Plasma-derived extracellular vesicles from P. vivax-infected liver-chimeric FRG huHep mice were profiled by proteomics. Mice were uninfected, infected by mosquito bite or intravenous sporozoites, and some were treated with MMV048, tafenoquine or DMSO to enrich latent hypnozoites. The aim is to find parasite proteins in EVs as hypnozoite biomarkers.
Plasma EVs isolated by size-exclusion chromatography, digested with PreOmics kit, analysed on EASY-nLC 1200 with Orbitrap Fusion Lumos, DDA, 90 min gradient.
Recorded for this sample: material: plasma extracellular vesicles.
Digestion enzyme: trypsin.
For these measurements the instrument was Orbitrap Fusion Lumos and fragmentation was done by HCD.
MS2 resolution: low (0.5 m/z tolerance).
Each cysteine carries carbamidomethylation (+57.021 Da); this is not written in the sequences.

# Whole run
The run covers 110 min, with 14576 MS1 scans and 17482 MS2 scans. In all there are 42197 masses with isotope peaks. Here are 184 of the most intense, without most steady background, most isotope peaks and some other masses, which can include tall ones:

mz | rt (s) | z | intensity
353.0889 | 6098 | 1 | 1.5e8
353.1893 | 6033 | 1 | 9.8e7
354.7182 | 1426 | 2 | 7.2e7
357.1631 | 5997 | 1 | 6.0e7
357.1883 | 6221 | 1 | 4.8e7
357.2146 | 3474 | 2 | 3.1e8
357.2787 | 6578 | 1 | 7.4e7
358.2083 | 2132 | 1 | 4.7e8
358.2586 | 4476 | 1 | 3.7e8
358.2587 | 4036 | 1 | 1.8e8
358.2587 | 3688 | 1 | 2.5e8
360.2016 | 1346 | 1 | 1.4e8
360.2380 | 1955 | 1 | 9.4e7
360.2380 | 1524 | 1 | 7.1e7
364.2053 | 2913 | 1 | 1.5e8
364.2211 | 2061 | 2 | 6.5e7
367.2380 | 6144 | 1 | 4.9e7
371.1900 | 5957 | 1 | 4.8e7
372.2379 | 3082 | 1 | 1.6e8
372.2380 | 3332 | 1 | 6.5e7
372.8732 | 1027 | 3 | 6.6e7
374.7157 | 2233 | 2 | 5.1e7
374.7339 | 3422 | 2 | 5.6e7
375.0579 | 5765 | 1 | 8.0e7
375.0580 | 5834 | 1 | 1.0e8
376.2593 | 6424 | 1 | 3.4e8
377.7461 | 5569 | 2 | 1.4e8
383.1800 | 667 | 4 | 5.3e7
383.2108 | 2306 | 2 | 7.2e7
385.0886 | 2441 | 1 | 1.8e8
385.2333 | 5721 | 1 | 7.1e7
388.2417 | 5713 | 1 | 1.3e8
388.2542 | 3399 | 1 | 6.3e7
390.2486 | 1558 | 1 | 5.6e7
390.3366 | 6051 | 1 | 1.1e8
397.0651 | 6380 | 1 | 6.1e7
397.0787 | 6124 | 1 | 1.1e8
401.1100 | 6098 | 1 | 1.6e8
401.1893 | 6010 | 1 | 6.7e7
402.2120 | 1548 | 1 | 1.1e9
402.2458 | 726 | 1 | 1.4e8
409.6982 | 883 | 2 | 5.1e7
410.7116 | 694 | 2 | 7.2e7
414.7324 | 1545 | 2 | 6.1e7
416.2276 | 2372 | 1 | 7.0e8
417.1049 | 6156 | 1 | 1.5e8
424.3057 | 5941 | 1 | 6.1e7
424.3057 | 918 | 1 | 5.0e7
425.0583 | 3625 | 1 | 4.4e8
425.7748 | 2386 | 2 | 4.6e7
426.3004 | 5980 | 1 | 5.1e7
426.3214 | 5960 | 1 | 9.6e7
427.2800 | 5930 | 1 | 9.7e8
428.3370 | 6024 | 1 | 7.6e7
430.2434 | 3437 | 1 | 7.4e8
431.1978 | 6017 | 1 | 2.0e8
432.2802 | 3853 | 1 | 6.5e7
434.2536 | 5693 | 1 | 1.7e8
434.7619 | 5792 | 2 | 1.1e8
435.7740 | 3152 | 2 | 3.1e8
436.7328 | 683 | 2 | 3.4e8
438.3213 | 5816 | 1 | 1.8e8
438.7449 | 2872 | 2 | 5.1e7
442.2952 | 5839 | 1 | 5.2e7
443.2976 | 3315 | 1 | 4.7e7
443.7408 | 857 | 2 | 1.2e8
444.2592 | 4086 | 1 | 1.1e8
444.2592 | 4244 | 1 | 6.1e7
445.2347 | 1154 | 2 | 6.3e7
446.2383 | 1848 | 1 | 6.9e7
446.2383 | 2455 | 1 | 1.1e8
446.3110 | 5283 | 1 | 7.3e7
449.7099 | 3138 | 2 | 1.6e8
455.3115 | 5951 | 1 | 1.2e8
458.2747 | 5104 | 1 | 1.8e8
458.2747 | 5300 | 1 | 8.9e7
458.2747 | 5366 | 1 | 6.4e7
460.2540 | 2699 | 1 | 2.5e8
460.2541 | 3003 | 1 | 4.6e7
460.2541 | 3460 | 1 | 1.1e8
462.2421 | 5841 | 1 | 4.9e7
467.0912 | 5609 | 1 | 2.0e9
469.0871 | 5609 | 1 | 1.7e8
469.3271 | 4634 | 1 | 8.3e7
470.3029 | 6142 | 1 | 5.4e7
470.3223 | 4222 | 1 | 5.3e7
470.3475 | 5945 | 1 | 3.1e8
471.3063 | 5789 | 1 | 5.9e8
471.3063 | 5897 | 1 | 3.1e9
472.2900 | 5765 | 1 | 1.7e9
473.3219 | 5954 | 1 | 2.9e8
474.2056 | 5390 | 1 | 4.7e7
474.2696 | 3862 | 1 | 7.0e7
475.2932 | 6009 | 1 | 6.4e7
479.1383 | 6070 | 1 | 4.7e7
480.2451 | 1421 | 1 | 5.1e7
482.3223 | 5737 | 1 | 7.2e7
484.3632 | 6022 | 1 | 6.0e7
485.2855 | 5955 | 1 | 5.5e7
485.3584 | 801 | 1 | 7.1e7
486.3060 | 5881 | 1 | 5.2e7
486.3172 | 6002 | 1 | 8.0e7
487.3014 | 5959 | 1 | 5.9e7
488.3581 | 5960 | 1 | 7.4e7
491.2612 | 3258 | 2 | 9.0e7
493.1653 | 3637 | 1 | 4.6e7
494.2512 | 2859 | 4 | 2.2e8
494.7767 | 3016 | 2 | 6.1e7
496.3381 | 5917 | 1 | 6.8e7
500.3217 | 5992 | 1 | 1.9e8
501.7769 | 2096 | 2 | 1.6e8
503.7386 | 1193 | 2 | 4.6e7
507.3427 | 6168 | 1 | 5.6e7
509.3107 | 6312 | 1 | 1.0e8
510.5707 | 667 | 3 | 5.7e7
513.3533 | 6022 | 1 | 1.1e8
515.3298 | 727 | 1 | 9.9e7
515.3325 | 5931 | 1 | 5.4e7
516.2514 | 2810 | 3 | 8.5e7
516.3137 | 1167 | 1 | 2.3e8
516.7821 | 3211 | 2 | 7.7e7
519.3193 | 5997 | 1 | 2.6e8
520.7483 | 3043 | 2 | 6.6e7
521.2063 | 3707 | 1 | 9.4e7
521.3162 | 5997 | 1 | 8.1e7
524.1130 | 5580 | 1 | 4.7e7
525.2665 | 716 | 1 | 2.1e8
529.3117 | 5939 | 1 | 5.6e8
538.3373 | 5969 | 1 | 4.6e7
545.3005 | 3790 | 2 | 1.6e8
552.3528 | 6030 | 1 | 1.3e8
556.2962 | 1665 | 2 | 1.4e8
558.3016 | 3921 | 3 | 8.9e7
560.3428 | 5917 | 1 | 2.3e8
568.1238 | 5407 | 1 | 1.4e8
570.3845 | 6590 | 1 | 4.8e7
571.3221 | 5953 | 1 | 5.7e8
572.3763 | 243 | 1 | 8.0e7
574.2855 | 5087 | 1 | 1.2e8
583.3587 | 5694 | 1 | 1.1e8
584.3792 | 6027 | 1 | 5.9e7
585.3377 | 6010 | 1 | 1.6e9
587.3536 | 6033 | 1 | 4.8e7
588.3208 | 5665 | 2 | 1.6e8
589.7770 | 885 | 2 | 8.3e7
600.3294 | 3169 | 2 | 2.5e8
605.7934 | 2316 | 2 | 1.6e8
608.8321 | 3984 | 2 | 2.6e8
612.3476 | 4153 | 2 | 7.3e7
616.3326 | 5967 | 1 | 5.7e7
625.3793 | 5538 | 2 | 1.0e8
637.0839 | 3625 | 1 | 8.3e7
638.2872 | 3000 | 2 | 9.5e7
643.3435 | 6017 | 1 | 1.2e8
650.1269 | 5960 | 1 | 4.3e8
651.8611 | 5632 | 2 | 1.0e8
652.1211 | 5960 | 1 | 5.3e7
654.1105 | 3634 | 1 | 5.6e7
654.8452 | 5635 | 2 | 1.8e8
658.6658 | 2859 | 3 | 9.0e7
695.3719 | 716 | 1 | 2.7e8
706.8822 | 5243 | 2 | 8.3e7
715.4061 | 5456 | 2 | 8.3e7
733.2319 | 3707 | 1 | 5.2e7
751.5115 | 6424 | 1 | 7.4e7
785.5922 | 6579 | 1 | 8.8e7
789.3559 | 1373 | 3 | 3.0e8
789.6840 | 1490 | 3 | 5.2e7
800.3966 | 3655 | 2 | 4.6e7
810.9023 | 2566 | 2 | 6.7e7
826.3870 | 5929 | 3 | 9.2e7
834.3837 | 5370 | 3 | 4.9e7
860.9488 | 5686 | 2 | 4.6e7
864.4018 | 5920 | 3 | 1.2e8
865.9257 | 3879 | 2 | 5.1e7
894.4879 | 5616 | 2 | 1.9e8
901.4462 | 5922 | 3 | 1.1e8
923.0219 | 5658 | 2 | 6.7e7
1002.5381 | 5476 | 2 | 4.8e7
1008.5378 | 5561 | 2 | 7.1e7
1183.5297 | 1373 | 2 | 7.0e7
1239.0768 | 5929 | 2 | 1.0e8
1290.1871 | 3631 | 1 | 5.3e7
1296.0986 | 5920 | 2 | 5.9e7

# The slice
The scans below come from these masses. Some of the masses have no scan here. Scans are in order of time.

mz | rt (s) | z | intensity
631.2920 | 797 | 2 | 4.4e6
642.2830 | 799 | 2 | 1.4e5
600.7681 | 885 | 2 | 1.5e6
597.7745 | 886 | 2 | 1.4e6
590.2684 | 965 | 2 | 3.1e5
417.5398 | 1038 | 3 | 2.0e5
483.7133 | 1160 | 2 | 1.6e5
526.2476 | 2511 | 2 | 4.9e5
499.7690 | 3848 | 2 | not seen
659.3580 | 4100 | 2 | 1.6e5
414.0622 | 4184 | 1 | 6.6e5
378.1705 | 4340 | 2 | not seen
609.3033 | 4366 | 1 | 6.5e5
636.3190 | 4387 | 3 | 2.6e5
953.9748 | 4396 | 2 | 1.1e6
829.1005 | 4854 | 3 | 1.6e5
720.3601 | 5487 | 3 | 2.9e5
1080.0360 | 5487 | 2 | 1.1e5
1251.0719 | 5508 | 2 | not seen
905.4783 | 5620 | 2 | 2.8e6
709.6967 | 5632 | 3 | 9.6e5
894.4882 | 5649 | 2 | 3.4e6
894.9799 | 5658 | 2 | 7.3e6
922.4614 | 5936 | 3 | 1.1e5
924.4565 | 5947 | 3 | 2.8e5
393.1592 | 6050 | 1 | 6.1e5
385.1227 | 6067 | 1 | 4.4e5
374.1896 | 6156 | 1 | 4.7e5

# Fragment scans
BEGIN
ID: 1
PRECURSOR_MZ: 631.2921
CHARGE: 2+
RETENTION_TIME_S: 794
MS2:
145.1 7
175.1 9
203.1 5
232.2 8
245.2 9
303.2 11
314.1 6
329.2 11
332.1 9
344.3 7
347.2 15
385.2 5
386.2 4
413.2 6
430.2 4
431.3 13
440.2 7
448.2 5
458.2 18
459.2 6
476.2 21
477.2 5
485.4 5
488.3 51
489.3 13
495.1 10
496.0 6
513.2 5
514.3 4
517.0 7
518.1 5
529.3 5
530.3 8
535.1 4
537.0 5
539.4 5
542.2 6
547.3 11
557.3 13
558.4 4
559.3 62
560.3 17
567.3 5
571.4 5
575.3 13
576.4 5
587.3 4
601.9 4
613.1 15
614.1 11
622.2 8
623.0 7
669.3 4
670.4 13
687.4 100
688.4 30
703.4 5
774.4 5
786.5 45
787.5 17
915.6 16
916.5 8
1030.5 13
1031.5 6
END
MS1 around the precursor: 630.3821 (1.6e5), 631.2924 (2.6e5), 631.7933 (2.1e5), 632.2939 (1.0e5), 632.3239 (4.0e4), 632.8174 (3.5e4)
Shortlist: {"SGSDEVQAGQQR": "confident, 99%"}
Assigned peaks:
  175.1 y1 +R
  303.2 y2 +Q
  431.3 y3 +Q
  488.3 y4 +G
  559.3 y5 +A
  687.4 y6 +Q
  344.3 y6(2+)
  786.5 y7 +V
  915.6 y8 +E
  1030.5 y9 +D
  145.1 b2 +SG
  232.2 b3 +S
  347.2 b4 +D
  476.2 b5 +E
  575.3 b6 +V
  703.4 b7 +Q
  774.4 b8 +A
  413.2 y3-H2O
  542.2 y5-NH3
  670.4 y6-NH3
  329.2 b4-H2O
  458.2 b5-H2O
  557.3 b6-H2O
  448.2 a5
  547.3 a6
  622.2 prec-H2O(2+)
  477.2 b5 13C
  489.3 y4 13C
  558.4 b6-H2O 13C
  560.3 y5 13C
  576.4 b6 13C
  688.4 y6 13C
  787.5 y7 13C
  916.5 y8 13C
  1031.5 y9 13C

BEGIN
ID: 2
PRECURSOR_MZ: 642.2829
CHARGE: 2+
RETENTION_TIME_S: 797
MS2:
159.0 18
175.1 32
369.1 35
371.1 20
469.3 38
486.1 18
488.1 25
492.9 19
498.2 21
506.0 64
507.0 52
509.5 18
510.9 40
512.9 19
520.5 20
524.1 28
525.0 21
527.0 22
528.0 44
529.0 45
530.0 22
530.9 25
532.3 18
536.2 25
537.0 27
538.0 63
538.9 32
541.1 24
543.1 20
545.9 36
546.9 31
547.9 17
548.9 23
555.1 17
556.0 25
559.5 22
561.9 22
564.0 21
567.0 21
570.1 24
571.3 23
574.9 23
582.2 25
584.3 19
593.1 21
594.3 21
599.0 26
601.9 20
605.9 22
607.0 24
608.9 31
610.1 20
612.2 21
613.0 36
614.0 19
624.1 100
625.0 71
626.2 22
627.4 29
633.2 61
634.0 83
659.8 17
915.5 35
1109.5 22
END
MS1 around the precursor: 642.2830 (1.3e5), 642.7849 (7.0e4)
Compared with scan 1, the neutral mass is about 21.98 Da heavier. Recurring here: scan 1's y1, y4, y5 and y8. Shifted by that mass: scan 1's b4 to 369.1, b5 to 498.2.
Shortlist: {"SGSDEVQAGQQR with a sodium ion in place of a proton (+21.982 Da); the site is not settled": "fairly confident, 90%"}
Assigned peaks:
  175.1 y1 +R
  488.1 y4 +GQQ
  559.5 y5 +A
  915.5 y8 +EVQ
  527.0 y9(2+) +D[Cation:Na]
  599.0 y11(2+) +GS
  369.1 b4
  498.2 b5 +E
  1109.5 b11
  633.2 prec-H2O(2+)

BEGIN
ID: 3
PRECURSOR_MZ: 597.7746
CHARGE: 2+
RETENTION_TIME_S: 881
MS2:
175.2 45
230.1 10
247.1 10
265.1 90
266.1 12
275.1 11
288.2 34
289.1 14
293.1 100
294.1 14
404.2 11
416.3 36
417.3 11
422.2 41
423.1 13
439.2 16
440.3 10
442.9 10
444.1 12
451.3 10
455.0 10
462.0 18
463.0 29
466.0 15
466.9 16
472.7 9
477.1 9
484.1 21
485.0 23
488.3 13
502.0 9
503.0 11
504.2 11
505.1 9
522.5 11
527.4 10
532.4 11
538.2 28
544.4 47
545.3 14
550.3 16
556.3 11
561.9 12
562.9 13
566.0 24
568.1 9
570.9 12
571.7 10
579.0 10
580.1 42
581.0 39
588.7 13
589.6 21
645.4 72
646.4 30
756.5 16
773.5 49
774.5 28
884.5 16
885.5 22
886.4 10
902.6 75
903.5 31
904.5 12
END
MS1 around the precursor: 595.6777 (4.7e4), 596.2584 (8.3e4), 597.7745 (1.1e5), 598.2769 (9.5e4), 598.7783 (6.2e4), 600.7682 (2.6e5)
Shortlist: {"M[Dioxidation]EEQTQQIR": "fairly confident, 90%"}
Assigned peaks:
  175.2 y1 +R
  288.2 y2 +I
  416.3 y3 +Q
  544.4 y4 +Q
  645.4 y5 +T
  773.5 y6 +Q
  902.6 y7 +E
  293.1 b2 +M[Dioxidation]E
  422.2 b3 +E
  550.3 b4 +Q
  527.4 y4-NH3
  756.5 y6-NH3
  884.5 y7-H2O
  885.5 y7-NH3
  275.1 b2-H2O
  404.2 b3-H2O
  265.1 a2
  417.3 y3 13C
  423.1 b3 13C
  545.3 y4 13C
  646.4 y5 13C
  774.5 y6 13C
  886.4 y7-NH3 13C
  903.5 y7 13C

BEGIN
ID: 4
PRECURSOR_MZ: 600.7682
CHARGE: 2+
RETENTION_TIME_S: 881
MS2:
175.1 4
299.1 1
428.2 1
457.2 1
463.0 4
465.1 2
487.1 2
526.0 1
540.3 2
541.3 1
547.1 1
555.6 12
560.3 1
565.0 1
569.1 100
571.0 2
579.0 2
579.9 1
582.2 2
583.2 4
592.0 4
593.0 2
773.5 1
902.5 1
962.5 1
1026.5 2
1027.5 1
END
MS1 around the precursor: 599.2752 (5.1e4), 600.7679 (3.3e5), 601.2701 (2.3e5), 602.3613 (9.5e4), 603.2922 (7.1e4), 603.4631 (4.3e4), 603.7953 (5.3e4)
Shortlist: {"M[Oxidation]EEQTQQIR plus a sodium ion in place of a proton (+21.982 Da), site not determined": "tentative, 40%"}
Assigned peaks:
  175.1 y1 +R
  299.1 b2 +M[Oxidation]E[Cation:Na]
  428.2 b3 +E
  1026.5 b8
  592.0 prec-H2O(2+)
  1027.5 b8 13C

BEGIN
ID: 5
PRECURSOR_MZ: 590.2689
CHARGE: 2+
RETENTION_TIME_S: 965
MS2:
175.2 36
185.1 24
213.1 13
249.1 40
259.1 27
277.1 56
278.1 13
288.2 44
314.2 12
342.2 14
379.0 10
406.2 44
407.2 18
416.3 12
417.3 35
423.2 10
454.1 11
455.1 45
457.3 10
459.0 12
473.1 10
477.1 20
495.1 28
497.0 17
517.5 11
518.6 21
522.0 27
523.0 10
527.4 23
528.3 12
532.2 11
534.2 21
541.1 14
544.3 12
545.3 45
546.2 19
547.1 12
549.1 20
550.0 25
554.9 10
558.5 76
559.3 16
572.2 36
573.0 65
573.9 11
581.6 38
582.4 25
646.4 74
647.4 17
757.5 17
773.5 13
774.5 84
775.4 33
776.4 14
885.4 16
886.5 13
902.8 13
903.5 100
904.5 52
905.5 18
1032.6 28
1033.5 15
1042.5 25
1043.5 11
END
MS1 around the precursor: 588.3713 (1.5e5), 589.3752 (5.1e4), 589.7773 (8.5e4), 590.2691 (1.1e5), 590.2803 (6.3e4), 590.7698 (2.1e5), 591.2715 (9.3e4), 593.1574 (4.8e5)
Shortlist: {"M[Oxidation]EEQTQQ[Deamidated]IR": "leaning, 65%", "M[Oxidation]EEQTQ[Deamidated]QIR": "doubtful, 30%"}
Positional isomers that this scan does not fully resolve.
Assigned peaks under the best match:
  175.2 y1 +R
  288.2 y2 +I
  417.3 y3 +Q[Deamidated]
  545.3 y4 +Q
  646.4 y5 +T
  774.5 y6 +Q
  903.5 y7 +E
  1032.6 y8 +E
  277.1 b2 +M[Oxidation]E
  406.2 b3 +E
  534.2 b4 +Q
  259.1 b2-H2O
  249.1 a2
  581.6 prec-H2O(2+)
  546.2 y4 13C
  647.4 y5 13C
  775.4 y6 13C
  904.5 y7 13C
  1033.5 y8 13C

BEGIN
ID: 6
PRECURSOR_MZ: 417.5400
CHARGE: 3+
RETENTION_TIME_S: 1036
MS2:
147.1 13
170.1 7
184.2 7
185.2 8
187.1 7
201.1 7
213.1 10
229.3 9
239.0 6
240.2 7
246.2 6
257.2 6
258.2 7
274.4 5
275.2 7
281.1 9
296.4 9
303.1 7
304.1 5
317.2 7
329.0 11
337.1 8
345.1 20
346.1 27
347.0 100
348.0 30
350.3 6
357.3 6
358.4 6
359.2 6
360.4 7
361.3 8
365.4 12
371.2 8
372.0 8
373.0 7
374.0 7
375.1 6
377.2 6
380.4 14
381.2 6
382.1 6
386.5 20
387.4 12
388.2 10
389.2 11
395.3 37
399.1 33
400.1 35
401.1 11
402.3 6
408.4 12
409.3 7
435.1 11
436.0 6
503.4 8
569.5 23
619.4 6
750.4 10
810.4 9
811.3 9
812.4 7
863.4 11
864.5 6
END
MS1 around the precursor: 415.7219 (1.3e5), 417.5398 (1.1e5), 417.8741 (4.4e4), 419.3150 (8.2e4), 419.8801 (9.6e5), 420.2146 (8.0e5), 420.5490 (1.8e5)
Shortlist: {"LM[Dioxidation]RDAEDLQK": "doubtful, 35%"}
Assigned peaks:
  147.1 y1 +K
  275.2 y2 +Q
  503.4 y4 +DL
  569.5 y9(2+)
  619.4 b5
  863.4 b7 +ED
  257.2 y2-H2O
  371.2 y3-NH3
  864.5 b7 13C

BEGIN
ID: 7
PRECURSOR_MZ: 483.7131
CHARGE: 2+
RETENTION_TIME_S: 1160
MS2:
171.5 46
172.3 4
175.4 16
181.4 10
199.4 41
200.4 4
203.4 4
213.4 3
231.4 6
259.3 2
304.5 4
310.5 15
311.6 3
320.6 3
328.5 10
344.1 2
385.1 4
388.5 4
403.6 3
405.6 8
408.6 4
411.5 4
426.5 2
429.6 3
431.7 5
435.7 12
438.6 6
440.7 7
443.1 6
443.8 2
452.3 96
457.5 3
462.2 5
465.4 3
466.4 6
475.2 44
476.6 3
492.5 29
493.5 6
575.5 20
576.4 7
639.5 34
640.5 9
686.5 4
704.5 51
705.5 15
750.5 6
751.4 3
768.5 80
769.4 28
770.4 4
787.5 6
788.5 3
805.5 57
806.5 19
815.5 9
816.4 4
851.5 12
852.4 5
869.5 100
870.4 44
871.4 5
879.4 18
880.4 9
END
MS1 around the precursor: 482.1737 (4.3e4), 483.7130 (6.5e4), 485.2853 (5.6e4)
Shortlist: {"PTEM[Oxidation]STER": "confident, 99%"}
Assigned peaks:
  175.4 y1 +R
  304.5 y2 +E
  405.6 y3 +T
  492.5 y4 +S
  639.5 y5 +M[Oxidation]
  768.5 y6 +E
  869.5 y7 +T
  199.4 b2 +PT
  328.5 b3 +E
  388.5 y3-NH3
  750.5 y6-H2O
  851.5 y7-H2O
  181.4 b2-H2O
  310.5 b3-H2O
  457.5 b4-H2O
  171.5 a2
  475.2 prec-H2O(2+)
  493.5 y4 13C
  640.5 y5 13C
  769.4 y6 13C
  852.4 y7-H2O 13C
  870.4 y7 13C

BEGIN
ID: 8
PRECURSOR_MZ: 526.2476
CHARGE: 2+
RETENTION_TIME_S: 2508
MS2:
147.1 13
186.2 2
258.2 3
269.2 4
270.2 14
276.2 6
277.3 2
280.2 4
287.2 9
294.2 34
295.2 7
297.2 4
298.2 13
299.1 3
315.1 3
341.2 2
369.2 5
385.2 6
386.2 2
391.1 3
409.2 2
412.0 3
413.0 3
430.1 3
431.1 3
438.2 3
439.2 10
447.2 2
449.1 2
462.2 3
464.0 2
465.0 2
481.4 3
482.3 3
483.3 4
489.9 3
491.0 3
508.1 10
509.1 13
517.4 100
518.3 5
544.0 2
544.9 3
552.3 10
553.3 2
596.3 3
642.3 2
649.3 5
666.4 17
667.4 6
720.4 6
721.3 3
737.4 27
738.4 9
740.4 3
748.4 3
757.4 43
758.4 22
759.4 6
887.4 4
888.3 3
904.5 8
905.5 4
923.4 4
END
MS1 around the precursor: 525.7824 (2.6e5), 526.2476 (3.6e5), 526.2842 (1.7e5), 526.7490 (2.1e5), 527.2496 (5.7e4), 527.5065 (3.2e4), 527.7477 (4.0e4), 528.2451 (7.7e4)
Shortlist: {"QWANLM[Dioxidation]EK": "fairly confident, 90%"}
Assigned peaks:
  147.1 y1 +K
  276.2 y2 +E
  439.2 y3 +M[Dioxidation]
  552.3 y4 +L
  666.4 y5 +N
  737.4 y6 +A
  923.4 y7 +W
  315.1 b2 +QW
  386.2 b3 +A
  258.2 y2-H2O
  649.3 y5-NH3
  720.4 y6-NH3
  297.2 b2-H2O
  298.2 b2-NH3
  482.3 b4-H2O
  483.3 b4-NH3
  596.3 b5-NH3
  887.4 b7-H2O
  287.2 a2
  748.4 a6
  517.4 prec-H2O(2+)
  553.3 y4 13C
  667.4 y5 13C
  721.3 y6-NH3 13C
  738.4 y6 13C

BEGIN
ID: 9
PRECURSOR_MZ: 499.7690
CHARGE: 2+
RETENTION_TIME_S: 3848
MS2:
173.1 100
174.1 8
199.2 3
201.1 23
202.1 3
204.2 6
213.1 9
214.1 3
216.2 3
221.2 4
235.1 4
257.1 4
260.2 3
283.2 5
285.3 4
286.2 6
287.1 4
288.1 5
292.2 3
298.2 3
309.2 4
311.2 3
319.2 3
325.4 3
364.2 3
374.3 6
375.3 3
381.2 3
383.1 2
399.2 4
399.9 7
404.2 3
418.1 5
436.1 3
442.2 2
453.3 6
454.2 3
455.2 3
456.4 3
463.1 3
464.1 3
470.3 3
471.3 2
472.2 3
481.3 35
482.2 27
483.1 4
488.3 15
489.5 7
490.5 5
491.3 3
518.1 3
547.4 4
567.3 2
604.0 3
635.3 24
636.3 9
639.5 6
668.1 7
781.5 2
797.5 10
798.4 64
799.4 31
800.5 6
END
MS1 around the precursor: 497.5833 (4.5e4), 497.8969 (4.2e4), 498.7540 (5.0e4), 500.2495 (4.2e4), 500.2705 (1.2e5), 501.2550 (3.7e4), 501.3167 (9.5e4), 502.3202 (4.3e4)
Shortlist: {"SLYFNGLGK": "confident, 99%"}
Assigned peaks:
  204.2 y2 +GK
  374.3 y4 +GL
  488.3 y5 +N
  635.3 y6 +F
  798.4 y7 +Y
  201.1 b2 +SL
  364.2 b3 +Y
  781.5 y7-NH3
  173.1 a2
  636.3 y6 13C
  799.4 y7 13C

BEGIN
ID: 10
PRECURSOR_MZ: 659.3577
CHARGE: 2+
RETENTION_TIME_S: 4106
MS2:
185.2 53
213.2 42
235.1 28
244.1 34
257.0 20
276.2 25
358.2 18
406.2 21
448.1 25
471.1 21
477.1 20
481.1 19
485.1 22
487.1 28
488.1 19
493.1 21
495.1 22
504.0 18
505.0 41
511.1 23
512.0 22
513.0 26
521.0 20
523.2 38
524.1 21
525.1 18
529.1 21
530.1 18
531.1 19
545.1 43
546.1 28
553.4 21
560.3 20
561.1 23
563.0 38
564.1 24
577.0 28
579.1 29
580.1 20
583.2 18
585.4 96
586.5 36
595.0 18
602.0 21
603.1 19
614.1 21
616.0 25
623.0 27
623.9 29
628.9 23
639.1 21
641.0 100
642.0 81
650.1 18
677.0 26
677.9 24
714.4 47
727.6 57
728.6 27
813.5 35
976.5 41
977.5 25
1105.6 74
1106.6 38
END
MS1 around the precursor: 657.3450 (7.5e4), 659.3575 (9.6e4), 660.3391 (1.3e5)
Shortlist: {"VLEM[Dioxidation]VEPLVTR": "fairly confident, 90%"}
Assigned peaks:
  276.2 y2 +TR
  585.4 y5 +PLV
  714.4 y6 +E
  813.5 y7 +V
  976.5 y8 +M[Dioxidation]
  1105.6 y9 +E
  553.4 y9(2+)
  213.2 b2 +VL
  185.2 a2
  358.2 y3-NH3 or y6(2+)
  586.5 y5 13C
  977.5 y8 13C
  1106.6 y9 13C

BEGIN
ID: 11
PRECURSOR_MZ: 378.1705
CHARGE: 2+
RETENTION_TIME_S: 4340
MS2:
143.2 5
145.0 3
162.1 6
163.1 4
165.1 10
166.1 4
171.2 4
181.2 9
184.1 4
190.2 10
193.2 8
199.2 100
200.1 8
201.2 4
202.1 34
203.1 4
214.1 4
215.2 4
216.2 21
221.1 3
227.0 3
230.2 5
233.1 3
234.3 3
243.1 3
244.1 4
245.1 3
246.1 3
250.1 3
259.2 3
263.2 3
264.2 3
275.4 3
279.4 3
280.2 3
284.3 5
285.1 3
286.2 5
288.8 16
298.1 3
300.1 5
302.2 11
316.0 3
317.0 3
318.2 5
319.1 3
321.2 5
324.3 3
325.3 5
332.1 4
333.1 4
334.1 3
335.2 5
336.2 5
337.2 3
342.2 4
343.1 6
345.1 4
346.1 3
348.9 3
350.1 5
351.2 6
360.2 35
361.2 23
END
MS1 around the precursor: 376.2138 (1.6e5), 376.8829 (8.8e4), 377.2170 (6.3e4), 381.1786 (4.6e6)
Shortlist: unassigned

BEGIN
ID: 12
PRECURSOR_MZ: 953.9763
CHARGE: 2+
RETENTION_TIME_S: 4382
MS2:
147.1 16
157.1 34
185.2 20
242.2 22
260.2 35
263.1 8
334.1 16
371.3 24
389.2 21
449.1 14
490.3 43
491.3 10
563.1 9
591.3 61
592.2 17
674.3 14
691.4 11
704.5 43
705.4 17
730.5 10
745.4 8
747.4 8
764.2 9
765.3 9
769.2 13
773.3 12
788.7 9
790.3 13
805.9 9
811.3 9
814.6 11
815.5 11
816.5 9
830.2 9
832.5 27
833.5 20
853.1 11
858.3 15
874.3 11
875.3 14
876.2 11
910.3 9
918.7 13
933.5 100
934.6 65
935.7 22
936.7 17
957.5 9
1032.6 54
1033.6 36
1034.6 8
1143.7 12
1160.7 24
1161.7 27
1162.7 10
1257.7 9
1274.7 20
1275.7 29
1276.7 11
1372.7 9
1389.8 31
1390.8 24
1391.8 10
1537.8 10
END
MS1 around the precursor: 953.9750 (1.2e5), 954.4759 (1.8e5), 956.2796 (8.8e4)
Shortlist: {"AIGEM[Oxidation]DNQVTQLTTELK": "confident, 99%"}
Assigned peaks:
  147.1 y1 +K
  260.2 y2 +L
  389.2 y3 +E
  490.3 y4 +T
  591.3 y5 +T
  704.5 y6 +L
  832.5 y7 +Q
  933.5 y8 +T
  1032.6 y9 +V
  1160.7 y10 +Q
  1274.7 y11 +N
  1389.8 y12 +D
  918.7 y16(2+)
  185.2 b2 +AI
  242.2 b3 +G
  747.4 b7
  875.3 b8 +Q
  815.5 y7-NH3
  1143.7 y10-NH3
  1257.7 y11-NH3
  1372.7 y12-NH3
  858.3 b8-NH3
  957.5 b9-NH3
  157.1 a2
  371.3 b4 or y3-H2O
  491.3 y4 13C
  592.2 y5 13C
  705.4 y6 13C
  934.6 y8 13C
  1033.6 y9 13C
  1390.8 y12 13C

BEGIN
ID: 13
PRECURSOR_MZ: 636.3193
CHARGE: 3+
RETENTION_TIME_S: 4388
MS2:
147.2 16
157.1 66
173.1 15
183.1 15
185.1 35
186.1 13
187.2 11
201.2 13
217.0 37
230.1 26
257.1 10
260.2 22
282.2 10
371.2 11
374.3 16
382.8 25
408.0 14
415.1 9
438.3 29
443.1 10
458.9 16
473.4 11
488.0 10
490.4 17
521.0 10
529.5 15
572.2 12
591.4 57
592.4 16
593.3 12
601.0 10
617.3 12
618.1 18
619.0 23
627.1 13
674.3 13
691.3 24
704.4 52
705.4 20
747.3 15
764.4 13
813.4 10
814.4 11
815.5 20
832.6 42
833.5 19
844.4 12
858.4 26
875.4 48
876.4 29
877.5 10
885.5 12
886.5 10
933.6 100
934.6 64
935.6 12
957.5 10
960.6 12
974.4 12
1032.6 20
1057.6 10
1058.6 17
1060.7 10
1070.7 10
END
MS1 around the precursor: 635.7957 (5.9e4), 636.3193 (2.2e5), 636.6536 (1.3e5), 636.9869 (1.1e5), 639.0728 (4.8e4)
Same neutral mass as scan 12, at another charge and at about the same time. Shared peaks include scan 12's y1, y2, y4, y5, y6, y7, y8 and y9.
Shortlist: {"AIGEM[Oxidation]DNQVTQLTTELK": "confident, 99%"}
Assigned peaks:
  147.2 y1 +K
  260.2 y2 +L
  490.4 y4 +TE
  591.4 y5 +T
  704.4 y6 +L
  832.6 y7 +Q
  933.6 y8 +T
  1032.6 y9 +V
  185.1 b2 +AI
  371.2 b4 +GE
  747.3 b7 +M[Oxidation]DN
  875.4 b8 +Q
  438.3 b8(2+)
  974.4 b9 +V
  488.0 b9(2+)
  1057.6 b10-H2O
  157.1 a2
  815.5 y7-NH3 or b15-H2O(2+)
  592.4 y5 13C
  705.4 y6 13C
  876.4 b8 13C
  934.6 y8 13C

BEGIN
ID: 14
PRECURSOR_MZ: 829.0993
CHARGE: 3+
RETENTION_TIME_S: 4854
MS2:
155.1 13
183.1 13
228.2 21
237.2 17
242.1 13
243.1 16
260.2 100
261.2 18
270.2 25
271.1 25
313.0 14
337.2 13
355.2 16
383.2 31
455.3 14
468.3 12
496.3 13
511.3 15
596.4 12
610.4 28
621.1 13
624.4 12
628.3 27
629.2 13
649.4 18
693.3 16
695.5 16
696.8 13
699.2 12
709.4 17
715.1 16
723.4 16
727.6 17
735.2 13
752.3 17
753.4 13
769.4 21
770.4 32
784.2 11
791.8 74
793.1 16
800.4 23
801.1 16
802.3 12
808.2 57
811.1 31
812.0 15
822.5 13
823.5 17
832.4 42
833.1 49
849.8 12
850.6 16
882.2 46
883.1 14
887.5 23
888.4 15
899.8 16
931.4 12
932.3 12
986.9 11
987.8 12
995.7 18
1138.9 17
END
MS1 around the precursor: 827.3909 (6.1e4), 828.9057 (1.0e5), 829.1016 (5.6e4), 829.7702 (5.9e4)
Shortlist: {"LPGDIQVVPIGVGPHANM[Oxidation]QELER": "confident, 99%"}
Assigned peaks:
  649.4 y11(2+)
  699.2 y12(2+) +V
  727.6 y13(2+) +G
  784.2 y14(2+) +I
  832.4 y15(2+) +P
  882.2 y16(2+) +V
  931.4 y17(2+) +V
  995.7 y18(2+) +Q
  791.8 y22(3+)
  383.2 b4
  496.3 b5 +I
  624.4 b6 +Q
  723.4 b7 +V
  822.5 b8 +V
  833.1 b17(2+)
  183.1 a2
  468.3 y7(2+) or a5

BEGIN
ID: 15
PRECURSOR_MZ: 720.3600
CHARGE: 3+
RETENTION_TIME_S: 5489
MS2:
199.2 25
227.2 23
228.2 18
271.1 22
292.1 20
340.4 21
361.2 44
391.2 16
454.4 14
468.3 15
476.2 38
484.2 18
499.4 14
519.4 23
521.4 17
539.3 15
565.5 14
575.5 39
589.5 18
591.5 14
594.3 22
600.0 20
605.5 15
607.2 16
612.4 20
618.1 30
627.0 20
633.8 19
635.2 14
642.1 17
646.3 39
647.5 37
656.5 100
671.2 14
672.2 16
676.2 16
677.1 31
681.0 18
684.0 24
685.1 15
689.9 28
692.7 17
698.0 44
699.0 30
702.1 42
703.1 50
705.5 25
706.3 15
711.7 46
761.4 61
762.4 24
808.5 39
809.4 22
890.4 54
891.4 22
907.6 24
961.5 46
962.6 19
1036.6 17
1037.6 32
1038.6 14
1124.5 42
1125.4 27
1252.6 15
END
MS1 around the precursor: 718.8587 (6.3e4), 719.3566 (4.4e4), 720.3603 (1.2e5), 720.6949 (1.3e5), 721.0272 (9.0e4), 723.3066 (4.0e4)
Shortlist: {"IILQGSPVVQM[Dioxidation]AEDAVDGER": "fairly confident, 90%"}
Assigned peaks:
  361.2 y3 +GER
  476.2 y4 +D
  575.5 y5 +V
  646.3 y6 +A
  761.4 y7 +D
  890.4 y8 +E
  961.5 y9 +A
  1124.5 y10 +M[Dioxidation]
  1252.6 y11 +Q
  627.0 y11(2+)
  676.2 y12(2+) +V
  227.2 b2 +II
  340.4 b3 +L
  468.3 b4 +Q
  612.4 b6 +GS
  808.5 b8 +PV
  907.6 b9 +V
  600.0 b11(2+) +QM[Dioxidation]
  199.2 a2
  762.4 y7 13C
  809.4 b8 13C
  891.4 y8 13C
  962.6 y9 13C
  1125.4 y10 13C

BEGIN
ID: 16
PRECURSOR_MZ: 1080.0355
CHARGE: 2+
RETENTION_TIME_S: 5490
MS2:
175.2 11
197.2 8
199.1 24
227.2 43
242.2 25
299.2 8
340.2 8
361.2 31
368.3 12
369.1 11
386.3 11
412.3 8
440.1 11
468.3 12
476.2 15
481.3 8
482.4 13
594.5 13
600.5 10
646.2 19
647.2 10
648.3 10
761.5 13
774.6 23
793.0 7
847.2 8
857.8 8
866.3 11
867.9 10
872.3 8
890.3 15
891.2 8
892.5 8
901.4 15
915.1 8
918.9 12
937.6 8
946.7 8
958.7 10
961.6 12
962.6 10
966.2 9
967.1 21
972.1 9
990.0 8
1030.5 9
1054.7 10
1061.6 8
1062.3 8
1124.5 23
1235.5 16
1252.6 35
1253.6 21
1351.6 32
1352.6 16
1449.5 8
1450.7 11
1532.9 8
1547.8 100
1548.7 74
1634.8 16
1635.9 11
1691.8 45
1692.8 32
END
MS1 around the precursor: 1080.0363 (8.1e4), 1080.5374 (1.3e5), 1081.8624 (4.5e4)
The same neutral mass as scan 15, in a different charge state and at about the same time. Shared peaks include that scan's y3, y4, y6, y7, y8, y9, y10 and y11.
Shortlist: {"IILQGSPVVQM[Dioxidation]AEDAVDGER": "fairly confident, 90%"}
Assigned peaks:
  175.2 y1 +R
  361.2 y3 +GE
  476.2 y4 +D
  646.2 y6 +AV
  761.5 y7 +D
  890.3 y8 +E
  961.6 y9 +A
  1124.5 y10 +M[Dioxidation]
  1252.6 y11 +Q
  1351.6 y12 +V
  1450.7 y13 +V
  1547.8 y14 +P
  774.6 y14(2+)
  1634.8 y15 +S
  1691.8 y16 +G
  967.1 y18(2+) +LQ
  227.2 b2 +II
  340.2 b3 +L
  468.3 b4 +Q
  872.3 y8-H2O
  1235.5 y11-NH3
  901.4 y17-H2O(2+)
  594.5 b6-H2O
  199.1 a2
  647.2 y6 13C
  891.2 y8 13C
  1253.6 y11 13C
  1352.6 y12 13C
  1548.7 y14 13C
  1635.9 y15 13C
  1692.8 y16 13C

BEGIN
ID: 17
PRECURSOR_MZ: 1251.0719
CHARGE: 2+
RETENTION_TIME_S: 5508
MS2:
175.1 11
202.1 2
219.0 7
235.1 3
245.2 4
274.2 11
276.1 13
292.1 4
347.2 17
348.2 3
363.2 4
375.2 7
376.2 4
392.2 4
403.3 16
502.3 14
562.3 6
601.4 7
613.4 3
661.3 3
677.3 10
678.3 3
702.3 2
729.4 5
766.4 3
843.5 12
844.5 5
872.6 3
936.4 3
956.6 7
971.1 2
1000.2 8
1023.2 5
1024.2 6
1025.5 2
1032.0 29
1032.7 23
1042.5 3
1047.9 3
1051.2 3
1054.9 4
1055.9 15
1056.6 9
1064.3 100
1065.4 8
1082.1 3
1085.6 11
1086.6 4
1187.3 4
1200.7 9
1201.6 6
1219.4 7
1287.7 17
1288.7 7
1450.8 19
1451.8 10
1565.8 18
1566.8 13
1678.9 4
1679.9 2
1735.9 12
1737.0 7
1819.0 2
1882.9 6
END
Shortlist: {"AM[Dioxidation]GVPMM[Oxidation]GLDYSDEINQVVEVR": "leaning, 70%", "AM[Dioxidation]GVPM[Oxidation]MGLDYSDEINQVVEVR": "doubtful, 15%"}
Positional isomers that this scan does not fully resolve.
Assigned peaks under the best match:
  175.1 y1 +R
  274.2 y2 +V
  403.3 y3 +E
  502.3 y4 +V
  601.4 y5 +V
  729.4 y6 +Q
  843.5 y7 +N
  956.6 y8 +I
  1085.6 y9 +E
  1200.7 y10 +D
  1287.7 y11 +S
  1450.8 y12 +Y
  1565.8 y13 +D
  1678.9 y14 +L
  1735.9 y15 +G
  1882.9 y16 +M[Oxidation]
  1055.9 y18(2+) +PM
  235.1 b2 +AM[Dioxidation]
  292.1 b3 +G
  766.4 b7
  936.4 b9 +GL
  363.2 a4
  844.5 y7 13C
  1086.6 y9 13C
  1201.6 y10 13C
  1288.7 y11 13C
  1451.8 y12 13C
  1566.8 y13 13C
  1679.9 y14 13C
  1737.0 y15 13C

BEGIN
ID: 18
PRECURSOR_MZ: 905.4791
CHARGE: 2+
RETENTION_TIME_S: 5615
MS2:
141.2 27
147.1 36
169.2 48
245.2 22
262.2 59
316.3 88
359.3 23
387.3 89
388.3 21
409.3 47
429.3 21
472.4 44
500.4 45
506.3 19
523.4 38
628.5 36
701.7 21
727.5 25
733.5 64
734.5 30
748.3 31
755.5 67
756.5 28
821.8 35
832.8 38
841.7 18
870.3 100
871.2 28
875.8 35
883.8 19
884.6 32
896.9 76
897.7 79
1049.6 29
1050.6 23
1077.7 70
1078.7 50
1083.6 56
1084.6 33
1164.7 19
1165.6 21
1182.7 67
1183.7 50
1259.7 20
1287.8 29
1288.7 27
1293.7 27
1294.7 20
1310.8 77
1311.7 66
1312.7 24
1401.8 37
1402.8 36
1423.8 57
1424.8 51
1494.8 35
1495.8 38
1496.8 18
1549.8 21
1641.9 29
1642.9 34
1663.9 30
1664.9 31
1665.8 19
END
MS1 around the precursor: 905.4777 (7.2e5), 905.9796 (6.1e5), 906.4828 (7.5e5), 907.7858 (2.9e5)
Shortlist: unassigned

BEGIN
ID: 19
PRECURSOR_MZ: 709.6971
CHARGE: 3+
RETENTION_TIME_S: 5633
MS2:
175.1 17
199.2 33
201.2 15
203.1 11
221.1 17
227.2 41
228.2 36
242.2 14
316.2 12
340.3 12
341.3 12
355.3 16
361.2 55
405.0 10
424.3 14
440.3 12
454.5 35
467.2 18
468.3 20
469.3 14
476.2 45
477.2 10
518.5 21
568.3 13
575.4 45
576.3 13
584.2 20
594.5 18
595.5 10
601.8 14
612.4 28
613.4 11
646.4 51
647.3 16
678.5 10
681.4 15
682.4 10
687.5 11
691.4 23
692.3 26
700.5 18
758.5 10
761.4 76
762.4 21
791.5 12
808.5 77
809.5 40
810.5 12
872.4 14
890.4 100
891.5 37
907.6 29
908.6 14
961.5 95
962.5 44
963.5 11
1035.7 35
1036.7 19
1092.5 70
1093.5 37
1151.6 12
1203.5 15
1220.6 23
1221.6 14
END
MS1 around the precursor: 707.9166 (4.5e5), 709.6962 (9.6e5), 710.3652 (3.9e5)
Compared with scan 16, the neutral mass is about 31.99 Da lighter. Shared peaks include scan 16's b4, y1, y3, y4, y6, y7, y8 and y9. Moved by the same mass, divided by the ion's charge: that scan's y10 to 1092.5, y11 to 1220.6, y14(2+) to 758.5.
Shortlist: {"IILQGSPVVQMAEDAVDGER": "confident, 99%"}
Assigned peaks:
  175.1 y1 +R
  361.2 y3 +GE
  476.2 y4 +D
  575.4 y5 +V
  646.4 y6 +A
  761.4 y7 +D
  890.4 y8 +E
  961.5 y9 +A
  1092.5 y10 +M
  1220.6 y11 +Q
  758.5 y14(2+) +PVV
  227.2 b2 +II
  340.3 b3 +L
  468.3 b4 +Q
  612.4 b6 +GS
  808.5 b8 +PV
  907.6 b9 +V
  454.5 b9(2+)
  1035.7 b10 +Q
  518.5 b10(2+)
  872.4 y8-H2O
  1203.5 y11-NH3
  601.8 y11-H2O(2+)
  594.5 b6-H2O
  691.4 b7-H2O
  199.2 a2
  477.2 y4 13C
  576.3 y5 13C
  613.4 b6 13C
  647.3 y6 13C
  762.4 y7 13C
  809.5 b8 13C
  891.5 y8 13C
  908.6 b9 13C
  962.5 y9 13C
  1036.7 b10 13C
  1093.5 y10 13C
  1221.6 y11 13C

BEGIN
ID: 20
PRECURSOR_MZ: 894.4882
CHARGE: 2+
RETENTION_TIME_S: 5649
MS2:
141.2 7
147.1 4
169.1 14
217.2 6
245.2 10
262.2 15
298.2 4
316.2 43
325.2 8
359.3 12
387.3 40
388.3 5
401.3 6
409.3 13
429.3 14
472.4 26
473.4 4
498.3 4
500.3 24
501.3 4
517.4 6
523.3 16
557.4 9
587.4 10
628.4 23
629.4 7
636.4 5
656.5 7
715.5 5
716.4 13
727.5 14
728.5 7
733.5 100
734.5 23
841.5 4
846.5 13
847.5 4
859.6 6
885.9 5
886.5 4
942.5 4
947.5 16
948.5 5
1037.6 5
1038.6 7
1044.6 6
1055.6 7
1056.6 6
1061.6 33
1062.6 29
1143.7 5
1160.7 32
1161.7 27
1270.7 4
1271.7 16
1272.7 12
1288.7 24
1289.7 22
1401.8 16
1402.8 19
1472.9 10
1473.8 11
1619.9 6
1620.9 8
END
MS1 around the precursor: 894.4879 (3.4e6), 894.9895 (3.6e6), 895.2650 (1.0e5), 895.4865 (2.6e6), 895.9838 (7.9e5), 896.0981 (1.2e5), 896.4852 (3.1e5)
Shortlist: {"APFALQVNTLPLNFDK": "confident, 99%"}
Assigned peaks:
  147.1 y1 +K
  262.2 y2 +D
  409.3 y3 +F
  523.3 y4 +N
  636.4 y5 +L
  733.5 y6 +P
  846.5 y7 +L
  947.5 y8 +T
  1061.6 y9 +N
  1160.7 y10 +V
  1288.7 y11 +Q
  1401.8 y12 +L
  1472.9 y13 +A
  1619.9 y14 +F
  169.1 b2 +AP
  316.2 b3 +F
  387.3 b4 +A
  500.3 b5 +L
  628.4 b6 +Q
  727.5 b7 +V
  841.5 b8 +N
  942.5 b9 +T
  1055.6 b10 +L
  245.2 y2-NH3
  715.5 y6-H2O
  716.4 y6-NH3
  1044.6 y9-NH3
  1143.7 y10-NH3
  1270.7 y11-H2O
  1271.7 y11-NH3
  298.2 b3-H2O
  1037.6 b10-H2O
  1038.6 b10-NH3
  141.2 a2
  359.3 a4
  472.4 a5
  388.3 b4 13C
  501.3 b5 13C
  629.4 b6 13C
  728.5 b7 13C
  734.5 y6 13C
  847.5 y7 13C
  948.5 y8 13C
  1161.7 y10 13C
  1272.7 y11-NH3 13C
  1289.7 y11 13C

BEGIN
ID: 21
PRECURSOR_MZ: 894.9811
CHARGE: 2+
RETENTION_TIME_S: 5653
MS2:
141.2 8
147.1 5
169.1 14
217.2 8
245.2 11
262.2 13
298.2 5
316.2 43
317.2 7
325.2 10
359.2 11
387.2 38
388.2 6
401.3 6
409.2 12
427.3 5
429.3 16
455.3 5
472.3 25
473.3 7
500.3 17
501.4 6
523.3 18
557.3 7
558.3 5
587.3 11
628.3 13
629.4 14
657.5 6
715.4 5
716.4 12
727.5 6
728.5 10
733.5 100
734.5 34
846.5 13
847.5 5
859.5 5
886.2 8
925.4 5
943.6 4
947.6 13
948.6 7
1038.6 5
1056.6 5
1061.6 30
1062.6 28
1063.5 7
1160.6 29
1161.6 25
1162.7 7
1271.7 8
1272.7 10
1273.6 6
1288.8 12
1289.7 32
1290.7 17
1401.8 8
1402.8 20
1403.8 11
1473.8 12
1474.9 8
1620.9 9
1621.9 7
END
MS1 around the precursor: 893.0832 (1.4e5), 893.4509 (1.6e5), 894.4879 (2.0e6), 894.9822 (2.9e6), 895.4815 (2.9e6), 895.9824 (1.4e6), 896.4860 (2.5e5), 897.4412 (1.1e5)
Against scan 20, this peptide measures about 0.99 Da heavier. Shared peaks include scan 20's b7, y1, y2, y3, y4, y6, y7 and y8.
Shortlist: {"APFALQVN[Deamidated]TLPLNFDK": "tentative, 60%", "APFALQ[Deamidated]VNTLPLNFDK": "doubtful, 35%"}
Positional isomers that this scan does not fully resolve.
Assigned peaks under the best match:
  147.1 y1 +K
  262.2 y2 +D
  409.2 y3 +F
  523.3 y4 +N
  733.5 y6 +PL
  846.5 y7 +L
  947.6 y8 +T
  1062.6 y9 +N[Deamidated]
  1161.6 y10 +V
  1289.7 y11 +Q
  1402.8 y12 +L
  1473.8 y13 +A
  1620.9 y14 +F
  859.5 y15(2+) +P
  169.1 b2 +AP
  316.2 b3 +F
  387.2 b4 +A
  500.3 b5 +L
  628.3 b6 +Q
  727.5 b7 +V
  943.6 b9 +N[Deamidated]T
  1056.6 b10 +L
  245.2 y2-NH3
  715.4 y6-H2O
  716.4 y6-NH3
  1271.7 y11-H2O
  1272.7 y11-NH3
  728.5 y13-H2O(2+)
  298.2 b3-H2O
  925.4 b9-H2O
  1038.6 b10-H2O
  141.2 a2
  359.2 a4
  472.3 a5
  886.2 prec-H2O(2+)
  388.2 b4 13C
  501.4 b5 13C
  734.5 y6 13C
  847.5 y7 13C
  948.6 y8 13C
  1063.5 y9 13C
  1162.7 y10 13C
  1273.6 y11-NH3 13C
  1290.7 y11 13C
  1403.8 y12 13C
  1474.9 y13 13C
  1621.9 y14 13C

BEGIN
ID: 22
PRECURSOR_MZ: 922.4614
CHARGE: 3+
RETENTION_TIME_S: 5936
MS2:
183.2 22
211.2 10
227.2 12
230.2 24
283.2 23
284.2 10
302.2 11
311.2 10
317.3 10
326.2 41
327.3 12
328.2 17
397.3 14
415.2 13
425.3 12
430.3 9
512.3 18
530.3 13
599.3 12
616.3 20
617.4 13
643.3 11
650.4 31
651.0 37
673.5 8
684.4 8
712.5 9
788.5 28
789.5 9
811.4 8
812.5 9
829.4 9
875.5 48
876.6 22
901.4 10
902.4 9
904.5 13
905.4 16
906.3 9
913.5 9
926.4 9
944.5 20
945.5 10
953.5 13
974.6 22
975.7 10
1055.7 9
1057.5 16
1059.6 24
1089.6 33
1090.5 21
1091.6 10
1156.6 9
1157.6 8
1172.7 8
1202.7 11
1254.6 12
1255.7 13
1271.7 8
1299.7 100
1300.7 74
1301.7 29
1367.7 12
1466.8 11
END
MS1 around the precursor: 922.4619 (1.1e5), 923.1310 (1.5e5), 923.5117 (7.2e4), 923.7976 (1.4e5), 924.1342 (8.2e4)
Shortlist: {"YFPETW[Oxidation]IWDLVPLDVSGDGELAVK": "tentative, 55%", "YFP[Oxidation]ETWIWDLVPLDVSGDGELAVK": "doubtful, 15%", "YFPETWIW[Oxidation]DLVPLDVSGDGELAVK": "doubtful, 5%"}
Positional isomers that this scan does not fully resolve.
Assigned peaks under the best match:
  317.3 y3 +AVK
  430.3 y4 +L
  616.3 y6 +GE
  788.5 y8 +GD
  875.5 y9 +S
  974.6 y10 +V
  1089.6 y11 +D
  1202.7 y12 +L
  1299.7 y13 +P
  650.4 y13(2+)
  311.2 b2 +YF
  953.5 b7
  1254.6 b9 +WD
  1367.7 b10 +L
  1466.8 b11 +V
  1055.7 y19-H2O(2+)
  283.2 a2
  789.5 y8 13C
  876.6 y9 13C
  975.7 y10 13C
  1090.5 y11 13C
  1300.7 y13 13C

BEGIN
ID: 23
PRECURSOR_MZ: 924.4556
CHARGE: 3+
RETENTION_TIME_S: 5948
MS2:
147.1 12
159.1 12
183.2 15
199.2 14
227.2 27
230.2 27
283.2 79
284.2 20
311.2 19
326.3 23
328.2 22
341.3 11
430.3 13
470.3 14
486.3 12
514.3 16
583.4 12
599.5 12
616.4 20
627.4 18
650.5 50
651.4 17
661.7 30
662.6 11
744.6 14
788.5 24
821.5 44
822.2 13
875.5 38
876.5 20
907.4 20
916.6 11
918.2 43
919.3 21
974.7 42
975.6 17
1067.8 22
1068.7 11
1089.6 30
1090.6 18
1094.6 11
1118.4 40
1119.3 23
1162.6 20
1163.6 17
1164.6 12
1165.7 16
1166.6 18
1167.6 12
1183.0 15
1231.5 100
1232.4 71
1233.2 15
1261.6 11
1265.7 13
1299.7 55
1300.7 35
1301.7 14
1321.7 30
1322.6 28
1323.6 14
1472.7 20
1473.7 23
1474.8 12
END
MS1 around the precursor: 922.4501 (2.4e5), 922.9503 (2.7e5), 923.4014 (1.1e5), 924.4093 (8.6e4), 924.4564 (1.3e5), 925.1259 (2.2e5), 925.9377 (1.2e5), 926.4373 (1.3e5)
Shortlist: {"YFPETWIWDLVPLDVSGDGELAVK + a sodium ion in place of a proton (+21.982 Da) (site open)": "fairly confident, 90%"}
Assigned peaks:
  147.1 y1 +K
  430.3 y4 +LAV
  616.4 y6 +GE
  788.5 y8 +GD
  875.5 y9 +S
  1089.6 y11 +DV
  1299.7 y13 +PL
  650.5 y13(2+)
  918.2 y17(2+)
  1067.8 y19(2+) +WI
  1118.4 y20(2+) +T
  1183.0 y21(2+) +E
  1231.5 y22(2+) +P
  311.2 b2 +YF
  1472.7 b11
  1162.6 b20-H2O(2+)
  283.2 a2
  974.7 y18(2+) or y10
  159.1 W immonium
  876.5 y9 13C
  1090.6 y11 13C
  1300.7 y13 13C

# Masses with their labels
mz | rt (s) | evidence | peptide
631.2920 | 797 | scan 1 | SGSDEVQAGQQR
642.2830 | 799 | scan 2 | SGSDEVQAGQQR and a sodium ion in place of a proton (+21.982 Da), position not fixed by the fragments
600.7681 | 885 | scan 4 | M[Oxidation]EEQTQQIR + a sodium ion in place of a proton (+21.982 Da) (site open) (only a guess)
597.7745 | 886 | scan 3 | M[Dioxidation]EEQTQQIR
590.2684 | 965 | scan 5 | M[Oxidation]EEQTQQ[Deamidated]IR (site uncertain)
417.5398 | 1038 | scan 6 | LM[Dioxidation]RDAEDLQK (only a guess)
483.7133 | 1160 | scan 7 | PTEM[Oxidation]STER
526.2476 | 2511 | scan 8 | QWANLM[Dioxidation]EK
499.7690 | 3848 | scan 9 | SLYFNGLGK
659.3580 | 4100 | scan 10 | VLEM[Dioxidation]VEPLVTR
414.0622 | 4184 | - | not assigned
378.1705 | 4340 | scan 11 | not assigned
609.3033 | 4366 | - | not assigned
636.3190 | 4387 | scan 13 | AIGEM[Oxidation]DNQVTQLTTELK
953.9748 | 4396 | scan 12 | AIGEM[Oxidation]DNQVTQLTTELK
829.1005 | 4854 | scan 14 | LPGDIQVVPIGVGPHANM[Oxidation]QELER
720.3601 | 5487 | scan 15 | IILQGSPVVQM[Dioxidation]AEDAVDGER
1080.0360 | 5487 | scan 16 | IILQGSPVVQM[Dioxidation]AEDAVDGER
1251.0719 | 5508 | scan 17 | AM[Dioxidation]GVPMM[Oxidation]GLDYSDEINQVVEVR (site uncertain)
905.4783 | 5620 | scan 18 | not assigned
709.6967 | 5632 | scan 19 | IILQGSPVVQMAEDAVDGER
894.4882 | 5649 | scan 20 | APFALQVNTLPLNFDK
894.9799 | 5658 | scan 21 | APFALQVN[Deamidated]TLPLNFDK (site uncertain)
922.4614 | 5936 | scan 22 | YFPETW[Oxidation]IWDLVPLDVSGDGELAVK (uncertain)
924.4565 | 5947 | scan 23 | YFPETWIWDLVPLDVSGDGELAVK, carrying a sodium ion in place of a proton (+21.982 Da) at an undetermined site
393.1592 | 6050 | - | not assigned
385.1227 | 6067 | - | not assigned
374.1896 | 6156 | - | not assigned